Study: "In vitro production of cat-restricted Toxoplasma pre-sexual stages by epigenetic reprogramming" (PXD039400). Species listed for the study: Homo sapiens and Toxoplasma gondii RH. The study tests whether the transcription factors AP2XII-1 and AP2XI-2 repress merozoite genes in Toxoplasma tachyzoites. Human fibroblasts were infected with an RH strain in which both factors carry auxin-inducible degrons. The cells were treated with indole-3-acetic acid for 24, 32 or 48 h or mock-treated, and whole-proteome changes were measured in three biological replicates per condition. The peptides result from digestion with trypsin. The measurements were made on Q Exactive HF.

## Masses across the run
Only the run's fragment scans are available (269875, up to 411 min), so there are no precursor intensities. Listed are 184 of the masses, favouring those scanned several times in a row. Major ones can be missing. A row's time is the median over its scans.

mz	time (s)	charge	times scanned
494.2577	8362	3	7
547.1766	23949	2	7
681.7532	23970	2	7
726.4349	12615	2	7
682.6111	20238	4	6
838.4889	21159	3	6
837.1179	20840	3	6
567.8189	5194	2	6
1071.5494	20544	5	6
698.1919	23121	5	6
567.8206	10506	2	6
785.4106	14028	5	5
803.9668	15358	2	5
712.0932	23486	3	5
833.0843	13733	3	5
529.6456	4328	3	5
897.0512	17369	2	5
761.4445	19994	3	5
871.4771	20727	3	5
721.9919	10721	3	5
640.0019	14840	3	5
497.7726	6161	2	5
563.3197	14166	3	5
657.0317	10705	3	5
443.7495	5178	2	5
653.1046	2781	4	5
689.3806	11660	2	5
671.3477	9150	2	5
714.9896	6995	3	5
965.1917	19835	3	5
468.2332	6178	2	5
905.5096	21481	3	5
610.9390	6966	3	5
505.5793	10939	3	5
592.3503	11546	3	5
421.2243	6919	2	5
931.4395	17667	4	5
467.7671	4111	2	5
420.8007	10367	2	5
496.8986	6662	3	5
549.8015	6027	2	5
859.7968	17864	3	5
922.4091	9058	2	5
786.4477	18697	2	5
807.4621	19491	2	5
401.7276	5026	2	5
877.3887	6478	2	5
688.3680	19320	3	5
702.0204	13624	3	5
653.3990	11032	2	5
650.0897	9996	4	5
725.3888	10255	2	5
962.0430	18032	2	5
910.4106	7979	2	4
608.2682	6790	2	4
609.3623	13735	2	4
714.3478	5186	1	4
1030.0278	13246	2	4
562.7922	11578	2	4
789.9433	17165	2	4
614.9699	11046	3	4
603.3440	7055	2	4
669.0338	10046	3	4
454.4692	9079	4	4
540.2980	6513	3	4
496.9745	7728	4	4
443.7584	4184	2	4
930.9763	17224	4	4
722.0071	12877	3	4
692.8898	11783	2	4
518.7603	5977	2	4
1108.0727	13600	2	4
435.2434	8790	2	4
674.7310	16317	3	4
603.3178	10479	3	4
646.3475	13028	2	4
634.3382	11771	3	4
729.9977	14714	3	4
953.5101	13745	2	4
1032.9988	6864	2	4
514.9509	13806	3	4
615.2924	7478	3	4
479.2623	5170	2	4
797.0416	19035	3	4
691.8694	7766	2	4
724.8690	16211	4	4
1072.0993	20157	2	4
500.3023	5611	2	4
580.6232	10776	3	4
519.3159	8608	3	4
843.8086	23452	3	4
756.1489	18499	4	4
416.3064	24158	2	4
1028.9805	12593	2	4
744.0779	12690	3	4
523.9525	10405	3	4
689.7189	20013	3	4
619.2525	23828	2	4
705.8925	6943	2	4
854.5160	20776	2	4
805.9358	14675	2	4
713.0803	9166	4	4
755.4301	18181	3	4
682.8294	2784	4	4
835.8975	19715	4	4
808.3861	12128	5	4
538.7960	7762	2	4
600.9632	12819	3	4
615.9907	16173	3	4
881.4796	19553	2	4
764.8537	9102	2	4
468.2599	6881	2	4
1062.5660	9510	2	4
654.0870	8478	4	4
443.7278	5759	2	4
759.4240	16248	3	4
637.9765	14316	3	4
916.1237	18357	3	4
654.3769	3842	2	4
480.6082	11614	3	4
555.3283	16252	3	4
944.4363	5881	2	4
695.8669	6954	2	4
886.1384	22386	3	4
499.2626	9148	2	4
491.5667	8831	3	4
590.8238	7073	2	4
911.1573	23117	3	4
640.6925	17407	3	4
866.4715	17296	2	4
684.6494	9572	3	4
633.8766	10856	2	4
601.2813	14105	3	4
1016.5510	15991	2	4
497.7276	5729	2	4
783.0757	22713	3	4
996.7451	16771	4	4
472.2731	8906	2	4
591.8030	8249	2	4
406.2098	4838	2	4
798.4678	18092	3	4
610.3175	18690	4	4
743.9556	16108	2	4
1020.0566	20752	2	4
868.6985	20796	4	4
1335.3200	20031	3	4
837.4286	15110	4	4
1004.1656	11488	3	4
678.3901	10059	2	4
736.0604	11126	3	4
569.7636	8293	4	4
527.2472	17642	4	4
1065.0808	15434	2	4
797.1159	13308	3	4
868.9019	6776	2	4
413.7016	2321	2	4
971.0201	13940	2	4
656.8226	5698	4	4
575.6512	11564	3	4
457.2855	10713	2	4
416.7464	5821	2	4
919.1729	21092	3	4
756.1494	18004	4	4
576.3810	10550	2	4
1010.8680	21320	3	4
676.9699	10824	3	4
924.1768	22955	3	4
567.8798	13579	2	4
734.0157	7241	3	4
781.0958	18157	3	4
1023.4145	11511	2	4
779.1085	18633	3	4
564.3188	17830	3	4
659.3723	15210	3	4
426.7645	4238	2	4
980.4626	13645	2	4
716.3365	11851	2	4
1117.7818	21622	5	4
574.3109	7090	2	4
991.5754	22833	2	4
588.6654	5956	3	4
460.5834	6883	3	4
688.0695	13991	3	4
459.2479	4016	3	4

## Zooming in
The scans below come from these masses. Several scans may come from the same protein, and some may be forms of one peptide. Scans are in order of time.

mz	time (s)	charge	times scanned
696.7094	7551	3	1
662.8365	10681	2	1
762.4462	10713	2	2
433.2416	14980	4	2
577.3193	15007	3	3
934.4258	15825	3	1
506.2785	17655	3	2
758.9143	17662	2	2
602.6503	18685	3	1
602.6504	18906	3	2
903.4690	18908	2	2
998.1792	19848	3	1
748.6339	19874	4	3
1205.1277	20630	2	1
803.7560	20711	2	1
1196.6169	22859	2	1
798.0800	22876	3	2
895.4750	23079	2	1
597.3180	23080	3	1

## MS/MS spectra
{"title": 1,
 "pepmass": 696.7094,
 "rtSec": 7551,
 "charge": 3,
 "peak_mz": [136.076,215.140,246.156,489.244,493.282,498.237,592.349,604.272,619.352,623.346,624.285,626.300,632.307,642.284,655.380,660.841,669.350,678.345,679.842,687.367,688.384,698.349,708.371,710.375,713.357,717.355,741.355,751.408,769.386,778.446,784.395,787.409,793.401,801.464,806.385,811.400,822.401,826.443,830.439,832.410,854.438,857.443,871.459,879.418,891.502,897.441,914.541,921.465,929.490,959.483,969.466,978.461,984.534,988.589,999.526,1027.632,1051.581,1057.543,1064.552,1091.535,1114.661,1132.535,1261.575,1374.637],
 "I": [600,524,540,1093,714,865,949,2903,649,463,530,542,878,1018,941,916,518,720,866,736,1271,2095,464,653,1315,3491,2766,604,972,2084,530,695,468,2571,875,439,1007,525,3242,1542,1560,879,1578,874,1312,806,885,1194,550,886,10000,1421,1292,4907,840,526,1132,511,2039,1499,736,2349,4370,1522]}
Candidate peptides:
1. TLSQQASAANQPLSVVAFQK (0.90)
From: Importin-beta N-terminal domain-containing protein (TGRH88_043310, A0A7J6JYZ1, Toxoplasma gondii)
Labelled peaks: y4+ (493.282); y5+ (592.349); y7+ (778.446); y9+ (988.589); b2+ (215.140); b8+ (787.409); b7-H2O+ (698.349); b8-H2O+ (769.386)

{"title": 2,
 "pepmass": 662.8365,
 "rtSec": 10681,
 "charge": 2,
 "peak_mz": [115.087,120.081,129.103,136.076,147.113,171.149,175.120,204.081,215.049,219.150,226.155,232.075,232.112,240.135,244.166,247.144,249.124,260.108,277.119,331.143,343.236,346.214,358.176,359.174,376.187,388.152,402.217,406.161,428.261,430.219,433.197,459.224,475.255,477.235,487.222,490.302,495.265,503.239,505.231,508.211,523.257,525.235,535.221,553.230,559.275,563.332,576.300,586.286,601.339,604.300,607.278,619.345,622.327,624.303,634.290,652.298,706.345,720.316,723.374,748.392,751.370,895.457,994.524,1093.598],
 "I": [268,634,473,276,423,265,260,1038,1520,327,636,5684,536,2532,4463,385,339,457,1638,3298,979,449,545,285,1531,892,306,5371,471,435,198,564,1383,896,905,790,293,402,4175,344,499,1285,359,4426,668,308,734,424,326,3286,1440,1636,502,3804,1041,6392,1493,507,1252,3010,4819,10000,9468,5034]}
Candidate peptides:
1. AC(cam)VVFEEFVPK (0.99)
From: Importin-beta N-terminal domain-containing protein (TGRH88_043310, A0A7J6JYZ1, Toxoplasma gondii)
Labelled peaks: y1+ (147.113); y2+ (244.166); y3+ (343.236); y4+ (490.302); y5+ (619.345); y6+ (748.392); y7+ (895.457); y8+ (994.524); y9+ (1093.598); b2+ (232.075); b3+ (331.143); b4+ (430.219); y1-H2O+ (129.103); y2-H2O+ (226.155); y5-H2O+ (601.339); b5-H2O+ (559.275); a2+ (204.081); a4+ (402.217); int. VF-CO (219.150); int. C(cam)V-CO (232.112); int. VF (247.144); int. FE-CO (249.124); int. C(cam)V (260.108); int. FE (277.119); int. VVF (346.214); int. VFE-H2O (358.176); int. C(cam)VV (359.174); int. VFE (376.187); int. FEE-H2O (388.152); int. FEE (406.161); int. VVFE (475.255); int. VFEE (505.231); int. FEEF (553.230); imm(F) (120.081)

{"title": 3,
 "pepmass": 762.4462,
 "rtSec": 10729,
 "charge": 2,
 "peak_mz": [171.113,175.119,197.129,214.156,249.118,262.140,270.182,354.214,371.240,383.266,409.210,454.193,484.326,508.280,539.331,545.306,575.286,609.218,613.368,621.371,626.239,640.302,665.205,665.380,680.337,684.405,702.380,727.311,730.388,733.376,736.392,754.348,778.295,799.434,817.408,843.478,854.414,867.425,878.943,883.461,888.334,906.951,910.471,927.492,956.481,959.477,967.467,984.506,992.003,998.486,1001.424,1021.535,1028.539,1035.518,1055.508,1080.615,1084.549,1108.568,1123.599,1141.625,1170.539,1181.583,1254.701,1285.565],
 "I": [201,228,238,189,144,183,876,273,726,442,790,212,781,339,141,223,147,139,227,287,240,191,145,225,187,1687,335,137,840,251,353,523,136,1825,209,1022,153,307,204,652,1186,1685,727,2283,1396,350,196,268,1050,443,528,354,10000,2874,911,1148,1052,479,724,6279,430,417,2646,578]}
Candidate peptides:
1. GIVLLTQDAELPVR (0.99)
From: Importin-beta N-terminal domain-containing protein (TGRH88_043310, A0A7J6JYZ1, Toxoplasma gondii)
Labelled peaks: y1+ (175.119); y3+ (371.240); y4+ (484.326); y5+ (613.368); y6+ (684.405); y7+ (799.434); y8+ (927.492); y9+ (1028.539); y10+ (1141.625); y11+ (1254.701); b2+ (171.113); b3+ (270.182); b4+ (383.266); y3-NH3+ (354.214); y8-NH3+ (910.471); int. PV (197.129)

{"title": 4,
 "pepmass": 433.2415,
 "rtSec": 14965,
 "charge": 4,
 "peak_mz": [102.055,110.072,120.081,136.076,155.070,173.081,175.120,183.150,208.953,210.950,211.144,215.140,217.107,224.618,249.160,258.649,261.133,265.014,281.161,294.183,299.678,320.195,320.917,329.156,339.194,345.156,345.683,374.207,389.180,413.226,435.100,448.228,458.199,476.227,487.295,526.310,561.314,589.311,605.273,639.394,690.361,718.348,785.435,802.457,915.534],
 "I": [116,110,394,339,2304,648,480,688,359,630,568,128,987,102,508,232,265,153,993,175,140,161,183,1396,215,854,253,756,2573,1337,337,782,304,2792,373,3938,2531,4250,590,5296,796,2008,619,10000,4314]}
Candidate peptides:
1. GRDFLEPLYLLTHR (0.99)
From: Importin-beta N-terminal domain-containing protein (TGRH88_043310, A0A7J6JYZ1, Toxoplasma gondii)
Labelled peaks: y1+ (175.120); y3+ (413.226); y4+ (526.310); y5+ (639.394); y6+ (802.457); y7+ (915.534); b3+ (329.156); b4+ (476.227); b5+ (589.311); b6+ (718.348); y6-NH3+ (785.435); a4+ (448.228); a5+ (561.314); a6+ (690.361); int. PL-CO (183.150); int. PL (211.144); int. LT (215.140); int. PLY (374.207); int. PLYL (487.295); imm(E) (102.055); imm(H) (110.072); imm(F) (120.081); imm(Y) (136.076)

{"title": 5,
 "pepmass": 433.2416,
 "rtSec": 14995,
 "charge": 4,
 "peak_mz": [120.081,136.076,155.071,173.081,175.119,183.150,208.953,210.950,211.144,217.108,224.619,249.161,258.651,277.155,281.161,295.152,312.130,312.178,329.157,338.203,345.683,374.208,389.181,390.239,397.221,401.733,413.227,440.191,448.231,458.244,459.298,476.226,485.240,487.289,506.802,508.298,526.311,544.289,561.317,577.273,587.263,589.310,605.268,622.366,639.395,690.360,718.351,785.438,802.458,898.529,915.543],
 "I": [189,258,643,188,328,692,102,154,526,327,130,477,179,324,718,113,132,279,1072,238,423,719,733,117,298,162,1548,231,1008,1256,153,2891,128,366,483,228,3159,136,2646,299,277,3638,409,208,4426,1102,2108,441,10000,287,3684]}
Same precursor as scan 4. Recurring here: scan 4's b5+, b6+, y1+, y3+, y4+, y5+, y6+ and y7+.
Candidate peptides:
1. GRDFLEPLYLLTHR (0.99)
From: Importin-beta N-terminal domain-containing protein (TGRH88_043310, A0A7J6JYZ1, Toxoplasma gondii)
Labelled peaks: y1+ (175.119); y2+ (312.178); y3+ (413.227); y4+ (526.311); y5+ (639.395); y6+ (802.458); y6++ (401.733); y7+ (915.543); y8++ (506.802); y8+++ (338.203); b3+ (329.157); b4+ (476.226); b5+ (589.310); b6+ (718.351); y2-NH3+ (295.152); y4-H2O+ (508.298); y5-NH3+ (622.366); y6-NH3+ (785.438); b3-NH3+ (312.130); a4+ (448.231); a5+ (561.317); a6+ (690.360); int. PL-CO (183.150); int. PL (211.144); int. LY-CO (249.161); int. LY (277.155); int. PLY (374.208); int. LYL (390.239); int. PLYL (487.289); imm(F) (120.081); imm(Y) (136.076)

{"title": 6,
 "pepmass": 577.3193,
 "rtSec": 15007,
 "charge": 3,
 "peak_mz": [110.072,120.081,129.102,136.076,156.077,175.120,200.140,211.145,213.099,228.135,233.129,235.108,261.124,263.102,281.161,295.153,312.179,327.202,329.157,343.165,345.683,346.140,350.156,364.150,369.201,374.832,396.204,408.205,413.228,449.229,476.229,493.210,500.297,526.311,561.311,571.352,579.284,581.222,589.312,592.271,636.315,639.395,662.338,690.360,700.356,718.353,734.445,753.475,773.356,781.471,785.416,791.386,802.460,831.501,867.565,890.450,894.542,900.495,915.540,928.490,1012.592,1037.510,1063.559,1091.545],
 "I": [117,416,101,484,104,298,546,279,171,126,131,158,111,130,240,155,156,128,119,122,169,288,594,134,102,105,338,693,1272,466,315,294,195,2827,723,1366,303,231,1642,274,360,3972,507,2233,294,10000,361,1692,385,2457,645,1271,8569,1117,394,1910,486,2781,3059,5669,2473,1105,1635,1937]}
The same neutral mass as scan 4, at another charge. The peaks in common include that scan's b5+, b6+, y1+, y3+, y4+, y5+, y6+ and y7+.
Candidate peptides:
1. GRDFLEPLYLLTHR (0.99)
From: Importin-beta N-terminal domain-containing protein (TGRH88_043310, A0A7J6JYZ1, Toxoplasma gondii)
Labelled peaks: y1+ (175.120); y2+ (312.179); y3+ (413.228); y4+ (526.311); y5+ (639.395); y6+ (802.460); y7+ (915.540); y8+ (1012.592); b3+ (329.157); b4+ (476.229); b5+ (589.312); b6+ (718.353); b7++ (408.205); b8+ (928.490); b9+ (1091.545); y3-NH3+ (396.204); b3-H2O++ (156.077); a6+ (690.360); a8+ (900.495); a9+ (1063.559); int. PL (211.145); int. DF-CO (235.108); int. DF (263.102); imm(H) (110.072); imm(F) (120.081); imm(Y) (136.076)

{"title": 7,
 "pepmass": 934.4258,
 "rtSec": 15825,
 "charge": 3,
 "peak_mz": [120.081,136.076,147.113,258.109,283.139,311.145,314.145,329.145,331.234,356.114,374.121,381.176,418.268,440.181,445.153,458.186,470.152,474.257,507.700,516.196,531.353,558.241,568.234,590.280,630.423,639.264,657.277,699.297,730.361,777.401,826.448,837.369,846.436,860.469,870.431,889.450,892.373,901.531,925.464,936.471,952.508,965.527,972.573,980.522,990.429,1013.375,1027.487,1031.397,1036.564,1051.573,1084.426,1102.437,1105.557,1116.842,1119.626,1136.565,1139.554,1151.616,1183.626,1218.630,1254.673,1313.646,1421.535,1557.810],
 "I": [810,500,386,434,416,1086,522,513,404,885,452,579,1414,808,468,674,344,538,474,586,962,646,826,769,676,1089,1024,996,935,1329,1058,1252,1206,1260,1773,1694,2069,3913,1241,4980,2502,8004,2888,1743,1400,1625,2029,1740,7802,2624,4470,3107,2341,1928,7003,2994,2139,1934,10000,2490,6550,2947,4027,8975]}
Candidate peptides:
1. EGAAEQAGDDSAEEDAAFASM(ox)TVLSALK with an M+1 precursor (0.99)
From: Importin-beta N-terminal domain-containing protein (TGRH88_043310, A0A7J6JYZ1, Toxoplasma gondii)
Labelled peaks: y1+ (147.113); y3+ (331.234); y4+ (418.268); y5+ (531.353); y6+ (630.423); y9+ (965.527); y10+ (1036.564); y11+ (1183.626); y12+ (1254.673); b3+ (258.109); b4+ (329.145); b5+ (458.186); b7+ (657.277); b11+ (1031.397); b12+ (1102.437); y9-CH4SO+ (901.531); y9-H2O++ (474.257); y10-CH4SO+ (972.573); b5-H2O+ (440.181); b6-H2O+ (568.234); b7-H2O+ (639.264); b11-H2O+ (1013.375); b12-H2O+ (1084.426); int. EED (374.121); int. AEED (445.153); imm(F) (120.081)

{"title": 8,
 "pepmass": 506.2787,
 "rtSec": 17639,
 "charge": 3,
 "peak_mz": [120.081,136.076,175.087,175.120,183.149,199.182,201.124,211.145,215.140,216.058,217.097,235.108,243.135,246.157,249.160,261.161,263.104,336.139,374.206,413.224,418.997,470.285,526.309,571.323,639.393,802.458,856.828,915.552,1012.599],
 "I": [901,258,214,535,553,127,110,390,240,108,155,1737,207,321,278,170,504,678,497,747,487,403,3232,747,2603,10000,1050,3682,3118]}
Relative to scan 6, the neutral mass is about 213.12 Da lighter. The peaks in common include that scan's y1+, y3+, y4+, y5+, y6+, y7+ and y8+. Shifted by that mass: scan 6's b4+ to 263.104 (b2+ here).
Candidate peptides:
1. DFLEPLYLLTHR (0.99)
From: Importin-beta N-terminal domain-containing protein (TGRH88_043310, A0A7J6JYZ1, Toxoplasma gondii)
Labelled peaks: y1+ (175.120); y3+ (413.224); y4+ (526.309); y5+ (639.393); y6+ (802.458); y7+ (915.552); y8+ (1012.599); y9++ (571.323); b2+ (263.104); a2+ (235.108); int. PL-CO (183.149); int. PL (211.145); int. LT (215.140); int. LE (243.135); int. FL (261.161); int. PLY (374.206); imm(F) (120.081); imm(Y) (136.076)

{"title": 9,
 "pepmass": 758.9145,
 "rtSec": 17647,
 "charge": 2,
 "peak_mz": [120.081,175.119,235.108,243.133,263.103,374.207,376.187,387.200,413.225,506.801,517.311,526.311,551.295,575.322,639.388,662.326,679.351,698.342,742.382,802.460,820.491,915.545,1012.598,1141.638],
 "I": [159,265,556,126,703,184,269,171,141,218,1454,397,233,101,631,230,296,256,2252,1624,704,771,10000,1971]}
Same neutral mass as scan 8, in a different charge state and at about the same time. Shared peaks include that scan's b2+, y1+, y3+, y4+, y5+, y6+, y7+ and y8+.
Candidate peptides:
1. DFLEPLYLLTHR (0.99)
From: Importin-beta N-terminal domain-containing protein (TGRH88_043310, A0A7J6JYZ1, Toxoplasma gondii)
Labelled peaks: y1+ (175.119); y3+ (413.225); y4+ (526.311); y5+ (639.388); y6+ (802.460); y7+ (915.545); y8+ (1012.598); y8++ (506.801); y9+ (1141.638); b2+ (263.103); b3+ (376.187); a2+ (235.108); int. LE (243.133); int. PLY (374.207); imm(F) (120.081)

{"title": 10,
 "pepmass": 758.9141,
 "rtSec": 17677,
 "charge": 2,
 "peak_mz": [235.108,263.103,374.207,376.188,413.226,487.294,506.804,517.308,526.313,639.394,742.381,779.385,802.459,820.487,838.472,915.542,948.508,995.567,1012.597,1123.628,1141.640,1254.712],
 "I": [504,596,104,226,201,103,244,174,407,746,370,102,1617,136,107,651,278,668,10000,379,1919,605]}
The same neutral mass as scan 8, in a different charge state. Shared peaks include that scan's b2+, y3+, y4+, y5+, y6+, y7+ and y8+.
Candidate peptides:
1. DFLEPLYLLTHR (0.99)
From: Importin-beta N-terminal domain-containing protein (TGRH88_043310, A0A7J6JYZ1, Toxoplasma gondii)
Labelled peaks: y3+ (413.226); y4+ (526.313); y5+ (639.394); y6+ (802.459); y7+ (915.542); y8+ (1012.597); y8++ (506.804); y9+ (1141.640); b2+ (263.103); b3+ (376.188); y8-NH3+ (995.567); y9-H2O+ (1123.628); a2+ (235.108); int. PLY (374.207); int. PLYL (487.294)

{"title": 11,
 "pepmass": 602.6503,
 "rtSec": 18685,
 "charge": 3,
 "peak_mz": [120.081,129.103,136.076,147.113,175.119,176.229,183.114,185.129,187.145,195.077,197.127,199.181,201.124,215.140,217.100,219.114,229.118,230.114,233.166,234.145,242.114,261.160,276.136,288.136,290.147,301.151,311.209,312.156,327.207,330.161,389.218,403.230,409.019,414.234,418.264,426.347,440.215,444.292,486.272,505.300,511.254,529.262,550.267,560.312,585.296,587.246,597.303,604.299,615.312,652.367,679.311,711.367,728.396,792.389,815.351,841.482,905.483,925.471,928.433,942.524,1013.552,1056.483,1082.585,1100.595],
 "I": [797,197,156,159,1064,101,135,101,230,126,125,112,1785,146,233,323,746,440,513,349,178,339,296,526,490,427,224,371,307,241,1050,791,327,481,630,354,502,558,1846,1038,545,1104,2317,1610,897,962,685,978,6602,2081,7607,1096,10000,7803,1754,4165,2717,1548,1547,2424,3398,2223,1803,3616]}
Candidate peptides:
1. DLTQALSATLLEM(ox)LDR (0.99)
From: Importin-beta N-terminal domain-containing protein (TGRH88_043310, A0A7J6JYZ1, Toxoplasma gondii)
Labelled peaks: y1+ (175.119); y2+ (290.147); y3+ (403.230); y4+ (550.267); y5+ (679.311); y6+ (792.389); y7+ (905.483); b2+ (229.118); b5+ (529.262); y4-CH4SO+ (486.272); y5-CH4SO+ (615.312); y6-CH4SO+ (728.396); y7-CH4SO+ (841.482); y8-CH4SO+ (942.524); y10-CH4SO+ (1100.595); b3-H2O+ (312.156); b4-H2O+ (440.215); b5-H2O+ (511.254); b7-H2O+ (711.367); a2+ (201.124); int. TQA (301.151); int. LTQA (414.234)
Further peaks fit a co-eluting peptide: LFQLLDDAREDVVDGAFSALSK, charge 4, m/z 603.06; its peaks: y1+ (147.113); y2+ (234.145); b2+ (261.160); b3+ (389.218); y4+ (418.264); y5+ (505.300); y6+ (652.367)

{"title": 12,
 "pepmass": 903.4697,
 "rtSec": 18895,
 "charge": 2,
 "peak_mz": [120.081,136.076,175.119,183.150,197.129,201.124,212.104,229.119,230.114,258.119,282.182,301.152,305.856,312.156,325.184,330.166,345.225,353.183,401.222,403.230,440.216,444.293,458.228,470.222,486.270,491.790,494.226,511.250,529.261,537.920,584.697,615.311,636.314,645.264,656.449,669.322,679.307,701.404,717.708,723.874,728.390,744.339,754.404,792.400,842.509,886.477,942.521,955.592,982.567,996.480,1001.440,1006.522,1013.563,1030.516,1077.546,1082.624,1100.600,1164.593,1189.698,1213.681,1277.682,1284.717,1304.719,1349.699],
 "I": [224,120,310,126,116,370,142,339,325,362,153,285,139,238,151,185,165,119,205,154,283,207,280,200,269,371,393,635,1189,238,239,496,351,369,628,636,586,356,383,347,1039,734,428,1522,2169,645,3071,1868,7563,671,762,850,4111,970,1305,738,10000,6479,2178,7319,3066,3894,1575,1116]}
The same neutral mass as scan 11, in a different charge state, but 3 min later. The peaks in common include that scan's b2+, b5+, y1+, y3+, y5+ and y6+.
Candidate peptides:
1. DLTQALSATLLEM(ox)LDR (0.98)
From: Importin-beta N-terminal domain-containing protein (TGRH88_043310, A0A7J6JYZ1, Toxoplasma gondii)
Labelled peaks: y1+ (175.119); y3+ (403.230); y5+ (679.307); y6+ (792.400); y8+ (1006.522); y10+ (1164.593); y11+ (1277.682); b2+ (229.119); b3+ (330.166); b4+ (458.228); b5+ (529.261); y4-CH4SO+ (486.270); y5-CH4SO+ (615.311); y6-CH4SO+ (728.390); y8-CH4SO+ (942.521); y9-CH4SO+ (1013.563); y10-CH4SO+ (1100.600); y11-CH4SO+ (1213.681); y12-CH4SO+ (1284.717); b3-H2O+ (312.156); b4-H2O+ (440.216); b5-H2O+ (511.250); a2+ (201.124); int. TQA (301.152)
Further peaks fit a co-eluting peptide: SGETEDSFIADLVVGLR, charge 2, m/z 904.46; its peaks: y3+ (345.225); y4+ (444.293); y6+ (656.449); y8+ (842.509); y9+ (955.592); y11+ (1189.698); y12+ (1304.719)

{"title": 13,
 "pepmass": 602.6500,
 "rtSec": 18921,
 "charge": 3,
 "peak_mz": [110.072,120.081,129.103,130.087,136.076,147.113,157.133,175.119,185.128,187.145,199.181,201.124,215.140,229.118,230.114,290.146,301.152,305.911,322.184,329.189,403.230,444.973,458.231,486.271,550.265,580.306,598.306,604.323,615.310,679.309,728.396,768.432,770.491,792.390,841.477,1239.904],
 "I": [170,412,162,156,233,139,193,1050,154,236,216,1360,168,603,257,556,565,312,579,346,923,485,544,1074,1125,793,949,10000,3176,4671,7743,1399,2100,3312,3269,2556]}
The same precursor as scan 11, but 4 min later. Shared peaks include that scan's b2+, y1+, y2+, y3+, y4+, y5+ and y6+.
Candidate peptides:
1. DLTQALSATLLEM(ox)LDR (0.99)
From: Importin-beta N-terminal domain-containing protein (TGRH88_043310, A0A7J6JYZ1, Toxoplasma gondii)
Labelled peaks: y1+ (175.119); y2+ (290.146); y3+ (403.230); y4+ (550.265); y5+ (679.309); y6+ (792.390); b2+ (229.118); y4-CH4SO+ (486.271); y5-CH4SO+ (615.310); y6-CH4SO+ (728.396); y7-CH4SO+ (841.477); a2+ (201.124); int. TQA (301.152)

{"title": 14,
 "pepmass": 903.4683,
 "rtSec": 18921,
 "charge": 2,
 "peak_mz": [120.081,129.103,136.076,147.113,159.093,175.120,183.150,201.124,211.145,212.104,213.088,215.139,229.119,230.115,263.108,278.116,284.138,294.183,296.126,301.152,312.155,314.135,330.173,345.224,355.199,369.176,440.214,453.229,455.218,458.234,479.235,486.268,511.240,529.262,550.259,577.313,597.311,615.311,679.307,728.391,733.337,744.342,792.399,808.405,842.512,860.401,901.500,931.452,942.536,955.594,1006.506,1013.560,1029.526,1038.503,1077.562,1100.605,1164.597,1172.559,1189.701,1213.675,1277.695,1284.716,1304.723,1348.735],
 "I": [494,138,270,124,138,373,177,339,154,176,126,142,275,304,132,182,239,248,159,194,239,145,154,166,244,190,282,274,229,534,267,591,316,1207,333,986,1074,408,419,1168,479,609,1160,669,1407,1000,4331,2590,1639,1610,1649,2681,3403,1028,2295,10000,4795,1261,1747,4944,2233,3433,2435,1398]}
The same precursor as scan 12 and at about the same time. Recurring here: scan 12's b4+, b5+, y1+, y5+, y6+, y8+, y10+ and y11+.
Candidate peptides:
1. DLTQALSATLLEM(ox)LDR (0.99)
From: Importin-beta N-terminal domain-containing protein (TGRH88_043310, A0A7J6JYZ1, Toxoplasma gondii)
Labelled peaks: y1+ (175.120); y4+ (550.259); y5+ (679.307); y6+ (792.399); y8+ (1006.506); y9+ (1077.562); y10+ (1164.597); y11+ (1277.695); y12+ (1348.735); b2+ (229.119); b4+ (458.234); b5+ (529.262); y4-CH4SO+ (486.268); y5-CH4SO+ (615.311); y9-CH4SO+ (1013.560); y10-CH4SO+ (1100.605); y11-CH4SO+ (1213.675); y12-CH4SO+ (1284.716); b3-H2O+ (312.155); b4-H2O+ (440.214); a2+ (201.124); int. TQA (301.152)
Further peaks fit a co-eluting peptide: SGETEDSFIADLVVGLR, charge 2, m/z 904.46; its peaks: y3+ (345.224); y8+ (842.512); y9+ (955.594); y11+ (1189.701); y12+ (1304.723)

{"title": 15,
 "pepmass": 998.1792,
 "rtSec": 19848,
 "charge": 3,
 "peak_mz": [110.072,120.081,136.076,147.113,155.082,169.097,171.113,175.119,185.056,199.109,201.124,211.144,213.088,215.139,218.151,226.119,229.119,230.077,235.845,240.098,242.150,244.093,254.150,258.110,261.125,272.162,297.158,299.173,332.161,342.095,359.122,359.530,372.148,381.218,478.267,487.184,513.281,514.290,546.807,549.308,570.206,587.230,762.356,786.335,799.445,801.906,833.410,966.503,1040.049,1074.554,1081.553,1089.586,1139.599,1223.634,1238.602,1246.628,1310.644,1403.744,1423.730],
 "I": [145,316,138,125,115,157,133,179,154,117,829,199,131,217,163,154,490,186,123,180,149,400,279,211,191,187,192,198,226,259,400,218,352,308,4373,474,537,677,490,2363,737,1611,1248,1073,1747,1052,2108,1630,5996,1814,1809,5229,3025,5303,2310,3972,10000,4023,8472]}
Candidate peptides:
1. DIDNEQVVATIEQLISSHEAHIAPYAK with an M+1 precursor (0.98)
From: Importin-beta N-terminal domain-containing protein (TGRH88_043310, A0A7J6JYZ1, Toxoplasma gondii)
Labelled peaks: y1+ (147.113); y2+ (218.151); y3+ (381.218); y4+ (478.267); y5+ (549.308); y7+ (799.445); y11+ (1223.634); y12+ (1310.644); y13+ (1423.730); y19++ (1040.049); y20++ (1089.586); b2+ (229.119); b5+ (587.230); b5-NH3+ (570.206); a2+ (201.124); int. AP (169.097); int. VA (171.113); int. TI (215.139); int. DN (230.077); int. EQ-H2O (240.098); int. QL (242.150); int. NE (244.093); int. VAT-H2O (254.150); int. EQ (258.110); int. PY (261.125); int. VAT (272.162); int. APY (332.161); int. DNE (359.122); imm(H) (110.072); imm(Y) (136.076)

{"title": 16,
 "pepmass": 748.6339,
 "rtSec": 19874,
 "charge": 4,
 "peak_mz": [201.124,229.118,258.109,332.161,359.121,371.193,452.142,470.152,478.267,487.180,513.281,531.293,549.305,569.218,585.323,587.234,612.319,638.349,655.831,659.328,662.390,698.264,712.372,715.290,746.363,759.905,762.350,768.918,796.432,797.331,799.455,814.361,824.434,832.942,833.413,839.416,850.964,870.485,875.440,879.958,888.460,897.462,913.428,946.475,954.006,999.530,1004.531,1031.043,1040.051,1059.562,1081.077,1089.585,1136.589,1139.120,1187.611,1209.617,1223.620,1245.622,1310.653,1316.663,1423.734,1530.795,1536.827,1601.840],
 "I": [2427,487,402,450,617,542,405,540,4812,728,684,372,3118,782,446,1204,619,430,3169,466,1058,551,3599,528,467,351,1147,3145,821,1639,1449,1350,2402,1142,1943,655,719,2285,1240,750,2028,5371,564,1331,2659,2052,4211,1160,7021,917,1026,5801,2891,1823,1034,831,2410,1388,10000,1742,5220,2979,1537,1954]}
Candidate peptides:
1. DIDNEQVVATIEQLISSHEAHIAPYAK (0.99)
From: Importin-beta N-terminal domain-containing protein (TGRH88_043310, A0A7J6JYZ1, Toxoplasma gondii)
Labelled peaks: y4+ (478.267); y5+ (549.305); y6+ (662.390); y7+ (799.455); y8+ (870.485); y9+ (999.530); y10+ (1136.589); y11+ (1223.620); y11++ (612.319); y12+ (1310.653); y12++ (655.831); y13+ (1423.734); y13++ (712.372); y14+ (1536.827); y14++ (768.918); y15++ (832.942); y16++ (897.462); y17++ (954.006); y18++ (1004.531); y19++ (1040.051); y20++ (1089.585); y21++ (1139.120); b2+ (229.118); b5+ (587.234); b6+ (715.290); b7+ (814.361); b8+ (913.428); y14-H2O++ (759.905); y15-NH3++ (824.434); y16-H2O++ (888.460); y19-H2O++ (1031.043); y20-NH3++ (1081.077); b5-H2O+ (569.218); b6-NH3+ (698.264); b7-NH3+ (797.331); a2+ (201.124); int. EQ (258.109); int. APY (332.161); int. DNE (359.121); int. IEQ (371.193); int. DNEQ (487.180)

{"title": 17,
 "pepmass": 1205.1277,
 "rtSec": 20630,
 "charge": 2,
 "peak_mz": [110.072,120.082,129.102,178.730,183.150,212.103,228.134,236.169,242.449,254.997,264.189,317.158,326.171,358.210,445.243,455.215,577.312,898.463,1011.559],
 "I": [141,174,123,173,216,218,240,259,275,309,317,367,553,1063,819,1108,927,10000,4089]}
Candidate peptides:
1. QAPVEEFLTHFVLPDLQSPNK (0.60)
From: Importin-beta N-terminal domain-containing protein (TGRH88_043310, A0A7J6JYZ1, Toxoplasma gondii), if the peptide is right
Labelled peaks: y3+ (358.210); y4+ (445.243); y8+ (898.463); y9+ (1011.559); y1-H2O+ (129.102); int. PN (212.103); int. PVE (326.171); int. PVEE (455.215); imm(H) (110.072); imm(F) (120.082)

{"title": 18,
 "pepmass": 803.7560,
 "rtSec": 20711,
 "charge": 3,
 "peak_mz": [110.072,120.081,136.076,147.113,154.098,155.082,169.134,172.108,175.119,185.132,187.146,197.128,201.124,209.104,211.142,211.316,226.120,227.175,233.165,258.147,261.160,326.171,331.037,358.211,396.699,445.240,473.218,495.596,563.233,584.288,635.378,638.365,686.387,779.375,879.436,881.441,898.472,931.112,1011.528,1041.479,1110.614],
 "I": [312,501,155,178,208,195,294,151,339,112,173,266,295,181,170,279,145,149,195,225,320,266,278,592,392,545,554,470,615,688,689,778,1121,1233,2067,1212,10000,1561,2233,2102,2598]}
Candidate peptides:
1. QAPVEEFLTHFVLPDLQSPNK (0.90)
From: Importin-beta N-terminal domain-containing protein (TGRH88_043310, A0A7J6JYZ1, Toxoplasma gondii)
Labelled peaks: y1+ (147.113); y2+ (261.160); y3+ (358.211); y4+ (445.240); y6+ (686.387); y8+ (898.472); y9+ (1011.528); y10+ (1110.614); y8-NH3+ (881.441); a2+ (172.108); int. PV-CO (169.134); int. PV (197.128); int. PVE (326.171); imm(H) (110.072); imm(F) (120.081)

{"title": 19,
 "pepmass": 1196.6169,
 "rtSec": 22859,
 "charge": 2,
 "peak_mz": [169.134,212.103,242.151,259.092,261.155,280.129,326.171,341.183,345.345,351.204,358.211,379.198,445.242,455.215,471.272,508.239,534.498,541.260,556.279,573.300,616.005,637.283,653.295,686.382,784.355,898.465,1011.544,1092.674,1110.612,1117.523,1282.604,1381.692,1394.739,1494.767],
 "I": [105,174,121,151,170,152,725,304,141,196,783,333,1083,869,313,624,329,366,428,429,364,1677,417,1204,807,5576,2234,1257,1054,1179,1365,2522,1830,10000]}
Compared with scan 18, the neutral mass is about 17.03 Da lighter. The peaks in common include that scan's y2+, y3+, y4+, y6+, y8+, y9+ and y10+.
Candidate peptides:
1. (pyro)-QAPVEEFLTHFVLPDLQSPNK (0.99)
From: Importin-beta N-terminal domain-containing protein (TGRH88_043310, A0A7J6JYZ1, Toxoplasma gondii)
Labelled peaks: y2+ (261.155); y3+ (358.211); y4+ (445.242); y5+ (573.300); y6+ (686.382); y8+ (898.465); y9+ (1011.544); y10+ (1110.612); y12+ (1394.739); b3+ (280.129); b4+ (379.198); b5+ (508.239); b6+ (637.283); b7+ (784.355); b11+ (1282.604); b12+ (1381.692); b13+ (1494.767); y3-NH3+ (341.183); y5-NH3+ (556.279); b10-H2O+ (1117.523); a4+ (351.204); int. PN (212.103); int. LQ (242.151); int. EE (259.092); int. PVE (326.171); int. PVEE (455.215); int. PDLQS (541.260)

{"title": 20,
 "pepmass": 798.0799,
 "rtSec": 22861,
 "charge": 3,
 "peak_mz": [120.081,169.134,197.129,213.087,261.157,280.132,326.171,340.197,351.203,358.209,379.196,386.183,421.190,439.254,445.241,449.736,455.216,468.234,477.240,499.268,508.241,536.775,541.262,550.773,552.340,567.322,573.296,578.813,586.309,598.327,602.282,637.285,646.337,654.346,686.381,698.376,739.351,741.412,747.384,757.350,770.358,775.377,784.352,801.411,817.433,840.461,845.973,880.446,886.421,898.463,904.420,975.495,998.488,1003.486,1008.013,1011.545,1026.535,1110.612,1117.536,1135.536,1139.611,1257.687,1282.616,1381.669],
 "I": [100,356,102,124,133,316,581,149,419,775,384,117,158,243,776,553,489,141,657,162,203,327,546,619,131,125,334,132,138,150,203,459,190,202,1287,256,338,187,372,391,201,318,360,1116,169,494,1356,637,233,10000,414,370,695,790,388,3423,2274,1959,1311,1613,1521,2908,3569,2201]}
Same neutral mass as scan 19, at another charge and at about the same time. The peaks in common include scan 19's y2+, y3+, y4+, y5+, y6+, y8+, y9+ and y10+.
Candidate peptides:
1. (pyro)-QAPVEEFLTHFVLPDLQSPNK (0.99)
From: Importin-beta N-terminal domain-containing protein (TGRH88_043310, A0A7J6JYZ1, Toxoplasma gondii)
Labelled peaks: y2+ (261.157); y3+ (358.209); y4+ (445.241); y5+ (573.296); y6+ (686.381); y7+ (801.411); y8+ (898.463); y8++ (449.736); y9+ (1011.545); y10+ (1110.612); y11+ (1257.687); b3+ (280.132); b4+ (379.196); b5+ (508.241); b6+ (637.285); b7+ (784.352); b9+ (998.488); b10+ (1135.536); b11+ (1282.616); b12+ (1381.669); y3-H2O+ (340.197); y8-H2O+ (880.446); b10-H2O+ (1117.536); a4+ (351.203); int. PV-CO (169.134); int. PV (197.129); int. PD (213.087); int. PVE (326.171); int. THF (386.183); int. LPDL (439.254); int. PVEE (455.216); int. FLTH (499.268); int. PDLQS (541.262); int. PVEEF (602.282); imm(F) (120.081)

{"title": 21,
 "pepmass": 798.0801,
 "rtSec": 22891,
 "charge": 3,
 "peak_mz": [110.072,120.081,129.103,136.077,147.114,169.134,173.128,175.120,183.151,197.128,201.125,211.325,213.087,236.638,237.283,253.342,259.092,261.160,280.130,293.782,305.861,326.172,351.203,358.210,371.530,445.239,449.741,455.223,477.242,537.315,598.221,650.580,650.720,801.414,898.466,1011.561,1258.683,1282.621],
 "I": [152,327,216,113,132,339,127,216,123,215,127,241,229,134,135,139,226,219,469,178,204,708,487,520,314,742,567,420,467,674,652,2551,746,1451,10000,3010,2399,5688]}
Same precursor as scan 20. Shared peaks include that scan's b11+, y2+, y3+, y4+, y7+, y8+, y8++ and y9+.
Candidate peptides:
1. (pyro)-QAPVEEFLTHFVLPDLQSPNK (0.90)
From: Importin-beta N-terminal domain-containing protein (TGRH88_043310, A0A7J6JYZ1, Toxoplasma gondii)
Labelled peaks: y1+ (147.114); y2+ (261.160); y3+ (358.210); y4+ (445.239); y7+ (801.414); y8+ (898.466); y8++ (449.741); y9+ (1011.561); b3+ (280.130); b11+ (1282.621); y1-H2O+ (129.103); int. PV-CO (169.134); int. PV (197.128); int. PD (213.087); int. EE (259.092); int. PVE (326.172); imm(H) (110.072); imm(F) (120.081)

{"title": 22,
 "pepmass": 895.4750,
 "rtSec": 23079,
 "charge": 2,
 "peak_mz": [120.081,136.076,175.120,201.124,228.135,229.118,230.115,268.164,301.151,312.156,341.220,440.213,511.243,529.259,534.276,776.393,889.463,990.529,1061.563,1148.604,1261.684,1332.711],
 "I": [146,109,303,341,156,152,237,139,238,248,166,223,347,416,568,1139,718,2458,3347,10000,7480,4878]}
Against scan 14, this peptide measures about 15.99 Da lighter. The peaks in common include scan 14's b2+, b5+ and y1+. Shifted by that mass: that scan's y4+ to 534.276, y8+ to 990.529, y9+ to 1061.563, y10+ to 1148.604, y11+ to 1261.684.
Candidate peptides:
1. DLTQALSATLLEMLDR (0.99)
From: Importin-beta N-terminal domain-containing protein (TGRH88_043310, A0A7J6JYZ1, Toxoplasma gondii)
Labelled peaks: y1+ (175.120); y4+ (534.276); y6+ (776.393); y8+ (990.529); y9+ (1061.563); y10+ (1148.604); y11+ (1261.684); y12+ (1332.711); b2+ (229.118); b5+ (529.259); b3-H2O+ (312.156); b4-H2O+ (440.213); b5-H2O+ (511.243); a2+ (201.124); int. TQ (230.115); int. TQA (301.151)

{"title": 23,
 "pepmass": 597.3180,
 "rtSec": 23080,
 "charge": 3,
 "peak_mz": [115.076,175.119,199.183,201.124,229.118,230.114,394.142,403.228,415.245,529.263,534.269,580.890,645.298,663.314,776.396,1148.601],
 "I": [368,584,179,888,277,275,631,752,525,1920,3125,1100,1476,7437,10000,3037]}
The same neutral mass as scan 22, in a different charge state and at about the same time. Recurring here: that scan's b2+, b5+, y1+, y4+, y6+ and y10+.
Candidate peptides:
1. DLTQALSATLLEMLDR (0.99)
From: Importin-beta N-terminal domain-containing protein (TGRH88_043310, A0A7J6JYZ1, Toxoplasma gondii)
Labelled peaks: y1+ (175.119); y3+ (403.228); y4+ (534.269); y5+ (663.314); y6+ (776.396); y10+ (1148.601); b2+ (229.118); b5+ (529.263); y5-H2O+ (645.298); a2+ (201.124); int. TQ (230.114)

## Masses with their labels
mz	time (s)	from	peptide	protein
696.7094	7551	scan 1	TLSQQASAANQPLSVVAFQK	Importin-beta N-terminal domain-containing protein (A0A7J6JYZ1)
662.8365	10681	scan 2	AC(cam)VVFEEFVPK	Importin-beta N-terminal domain-containing protein (A0A7J6JYZ1)
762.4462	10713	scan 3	GIVLLTQDAELPVR	Importin-beta N-terminal domain-containing protein (A0A7J6JYZ1)
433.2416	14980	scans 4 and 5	GRDFLEPLYLLTHR	Importin-beta N-terminal domain-containing protein (A0A7J6JYZ1)
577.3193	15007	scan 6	GRDFLEPLYLLTHR	Importin-beta N-terminal domain-containing protein (A0A7J6JYZ1)
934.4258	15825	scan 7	EGAAEQAGDDSAEEDAAFASM(ox)TVLSALK with an M+1 precursor	Importin-beta N-terminal domain-containing protein (A0A7J6JYZ1)
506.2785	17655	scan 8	DFLEPLYLLTHR	Importin-beta N-terminal domain-containing protein (A0A7J6JYZ1)
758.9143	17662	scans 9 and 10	DFLEPLYLLTHR	Importin-beta N-terminal domain-containing protein (A0A7J6JYZ1)
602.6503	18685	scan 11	DLTQALSATLLEM(ox)LDR	Importin-beta N-terminal domain-containing protein (A0A7J6JYZ1)
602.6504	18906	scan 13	DLTQALSATLLEM(ox)LDR	Importin-beta N-terminal domain-containing protein (A0A7J6JYZ1)
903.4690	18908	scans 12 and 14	DLTQALSATLLEM(ox)LDR	Importin-beta N-terminal domain-containing protein (A0A7J6JYZ1)
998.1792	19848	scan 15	DIDNEQVVATIEQLISSHEAHIAPYAK with an M+1 precursor	Importin-beta N-terminal domain-containing protein (A0A7J6JYZ1)
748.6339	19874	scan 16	DIDNEQVVATIEQLISSHEAHIAPYAK	Importin-beta N-terminal domain-containing protein (A0A7J6JYZ1)
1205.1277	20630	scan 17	QAPVEEFLTHFVLPDLQSPNK (uncertain)	Importin-beta N-terminal domain-containing protein (A0A7J6JYZ1), if the peptide is right
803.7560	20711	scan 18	QAPVEEFLTHFVLPDLQSPNK	Importin-beta N-terminal domain-containing protein (A0A7J6JYZ1)
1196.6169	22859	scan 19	(pyro)-QAPVEEFLTHFVLPDLQSPNK	Importin-beta N-terminal domain-containing protein (A0A7J6JYZ1)
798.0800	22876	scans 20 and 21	(pyro)-QAPVEEFLTHFVLPDLQSPNK	Importin-beta N-terminal domain-containing protein (A0A7J6JYZ1)
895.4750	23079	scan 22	DLTQALSATLLEMLDR	Importin-beta N-terminal domain-containing protein (A0A7J6JYZ1)
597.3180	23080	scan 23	DLTQALSATLLEMLDR	Importin-beta N-terminal domain-containing protein (A0A7J6JYZ1)

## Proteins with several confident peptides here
- Scans 1, 2, 3, 4, 5, 6, 7, 8, 9, 10, 11, 12, 13, 14, 15, 16, 18, 19, 20, 21, 22 and 23: 9 peptides of Importin-beta N-terminal domain-containing protein (TGRH88_043310, A0A7J6JYZ1, Toxoplasma gondii). These scans cover residues 441-454, 461-480, 501-521, 527-537, 553-566 and 605-675 of its 1095 residues. Scan 17 may belong here too.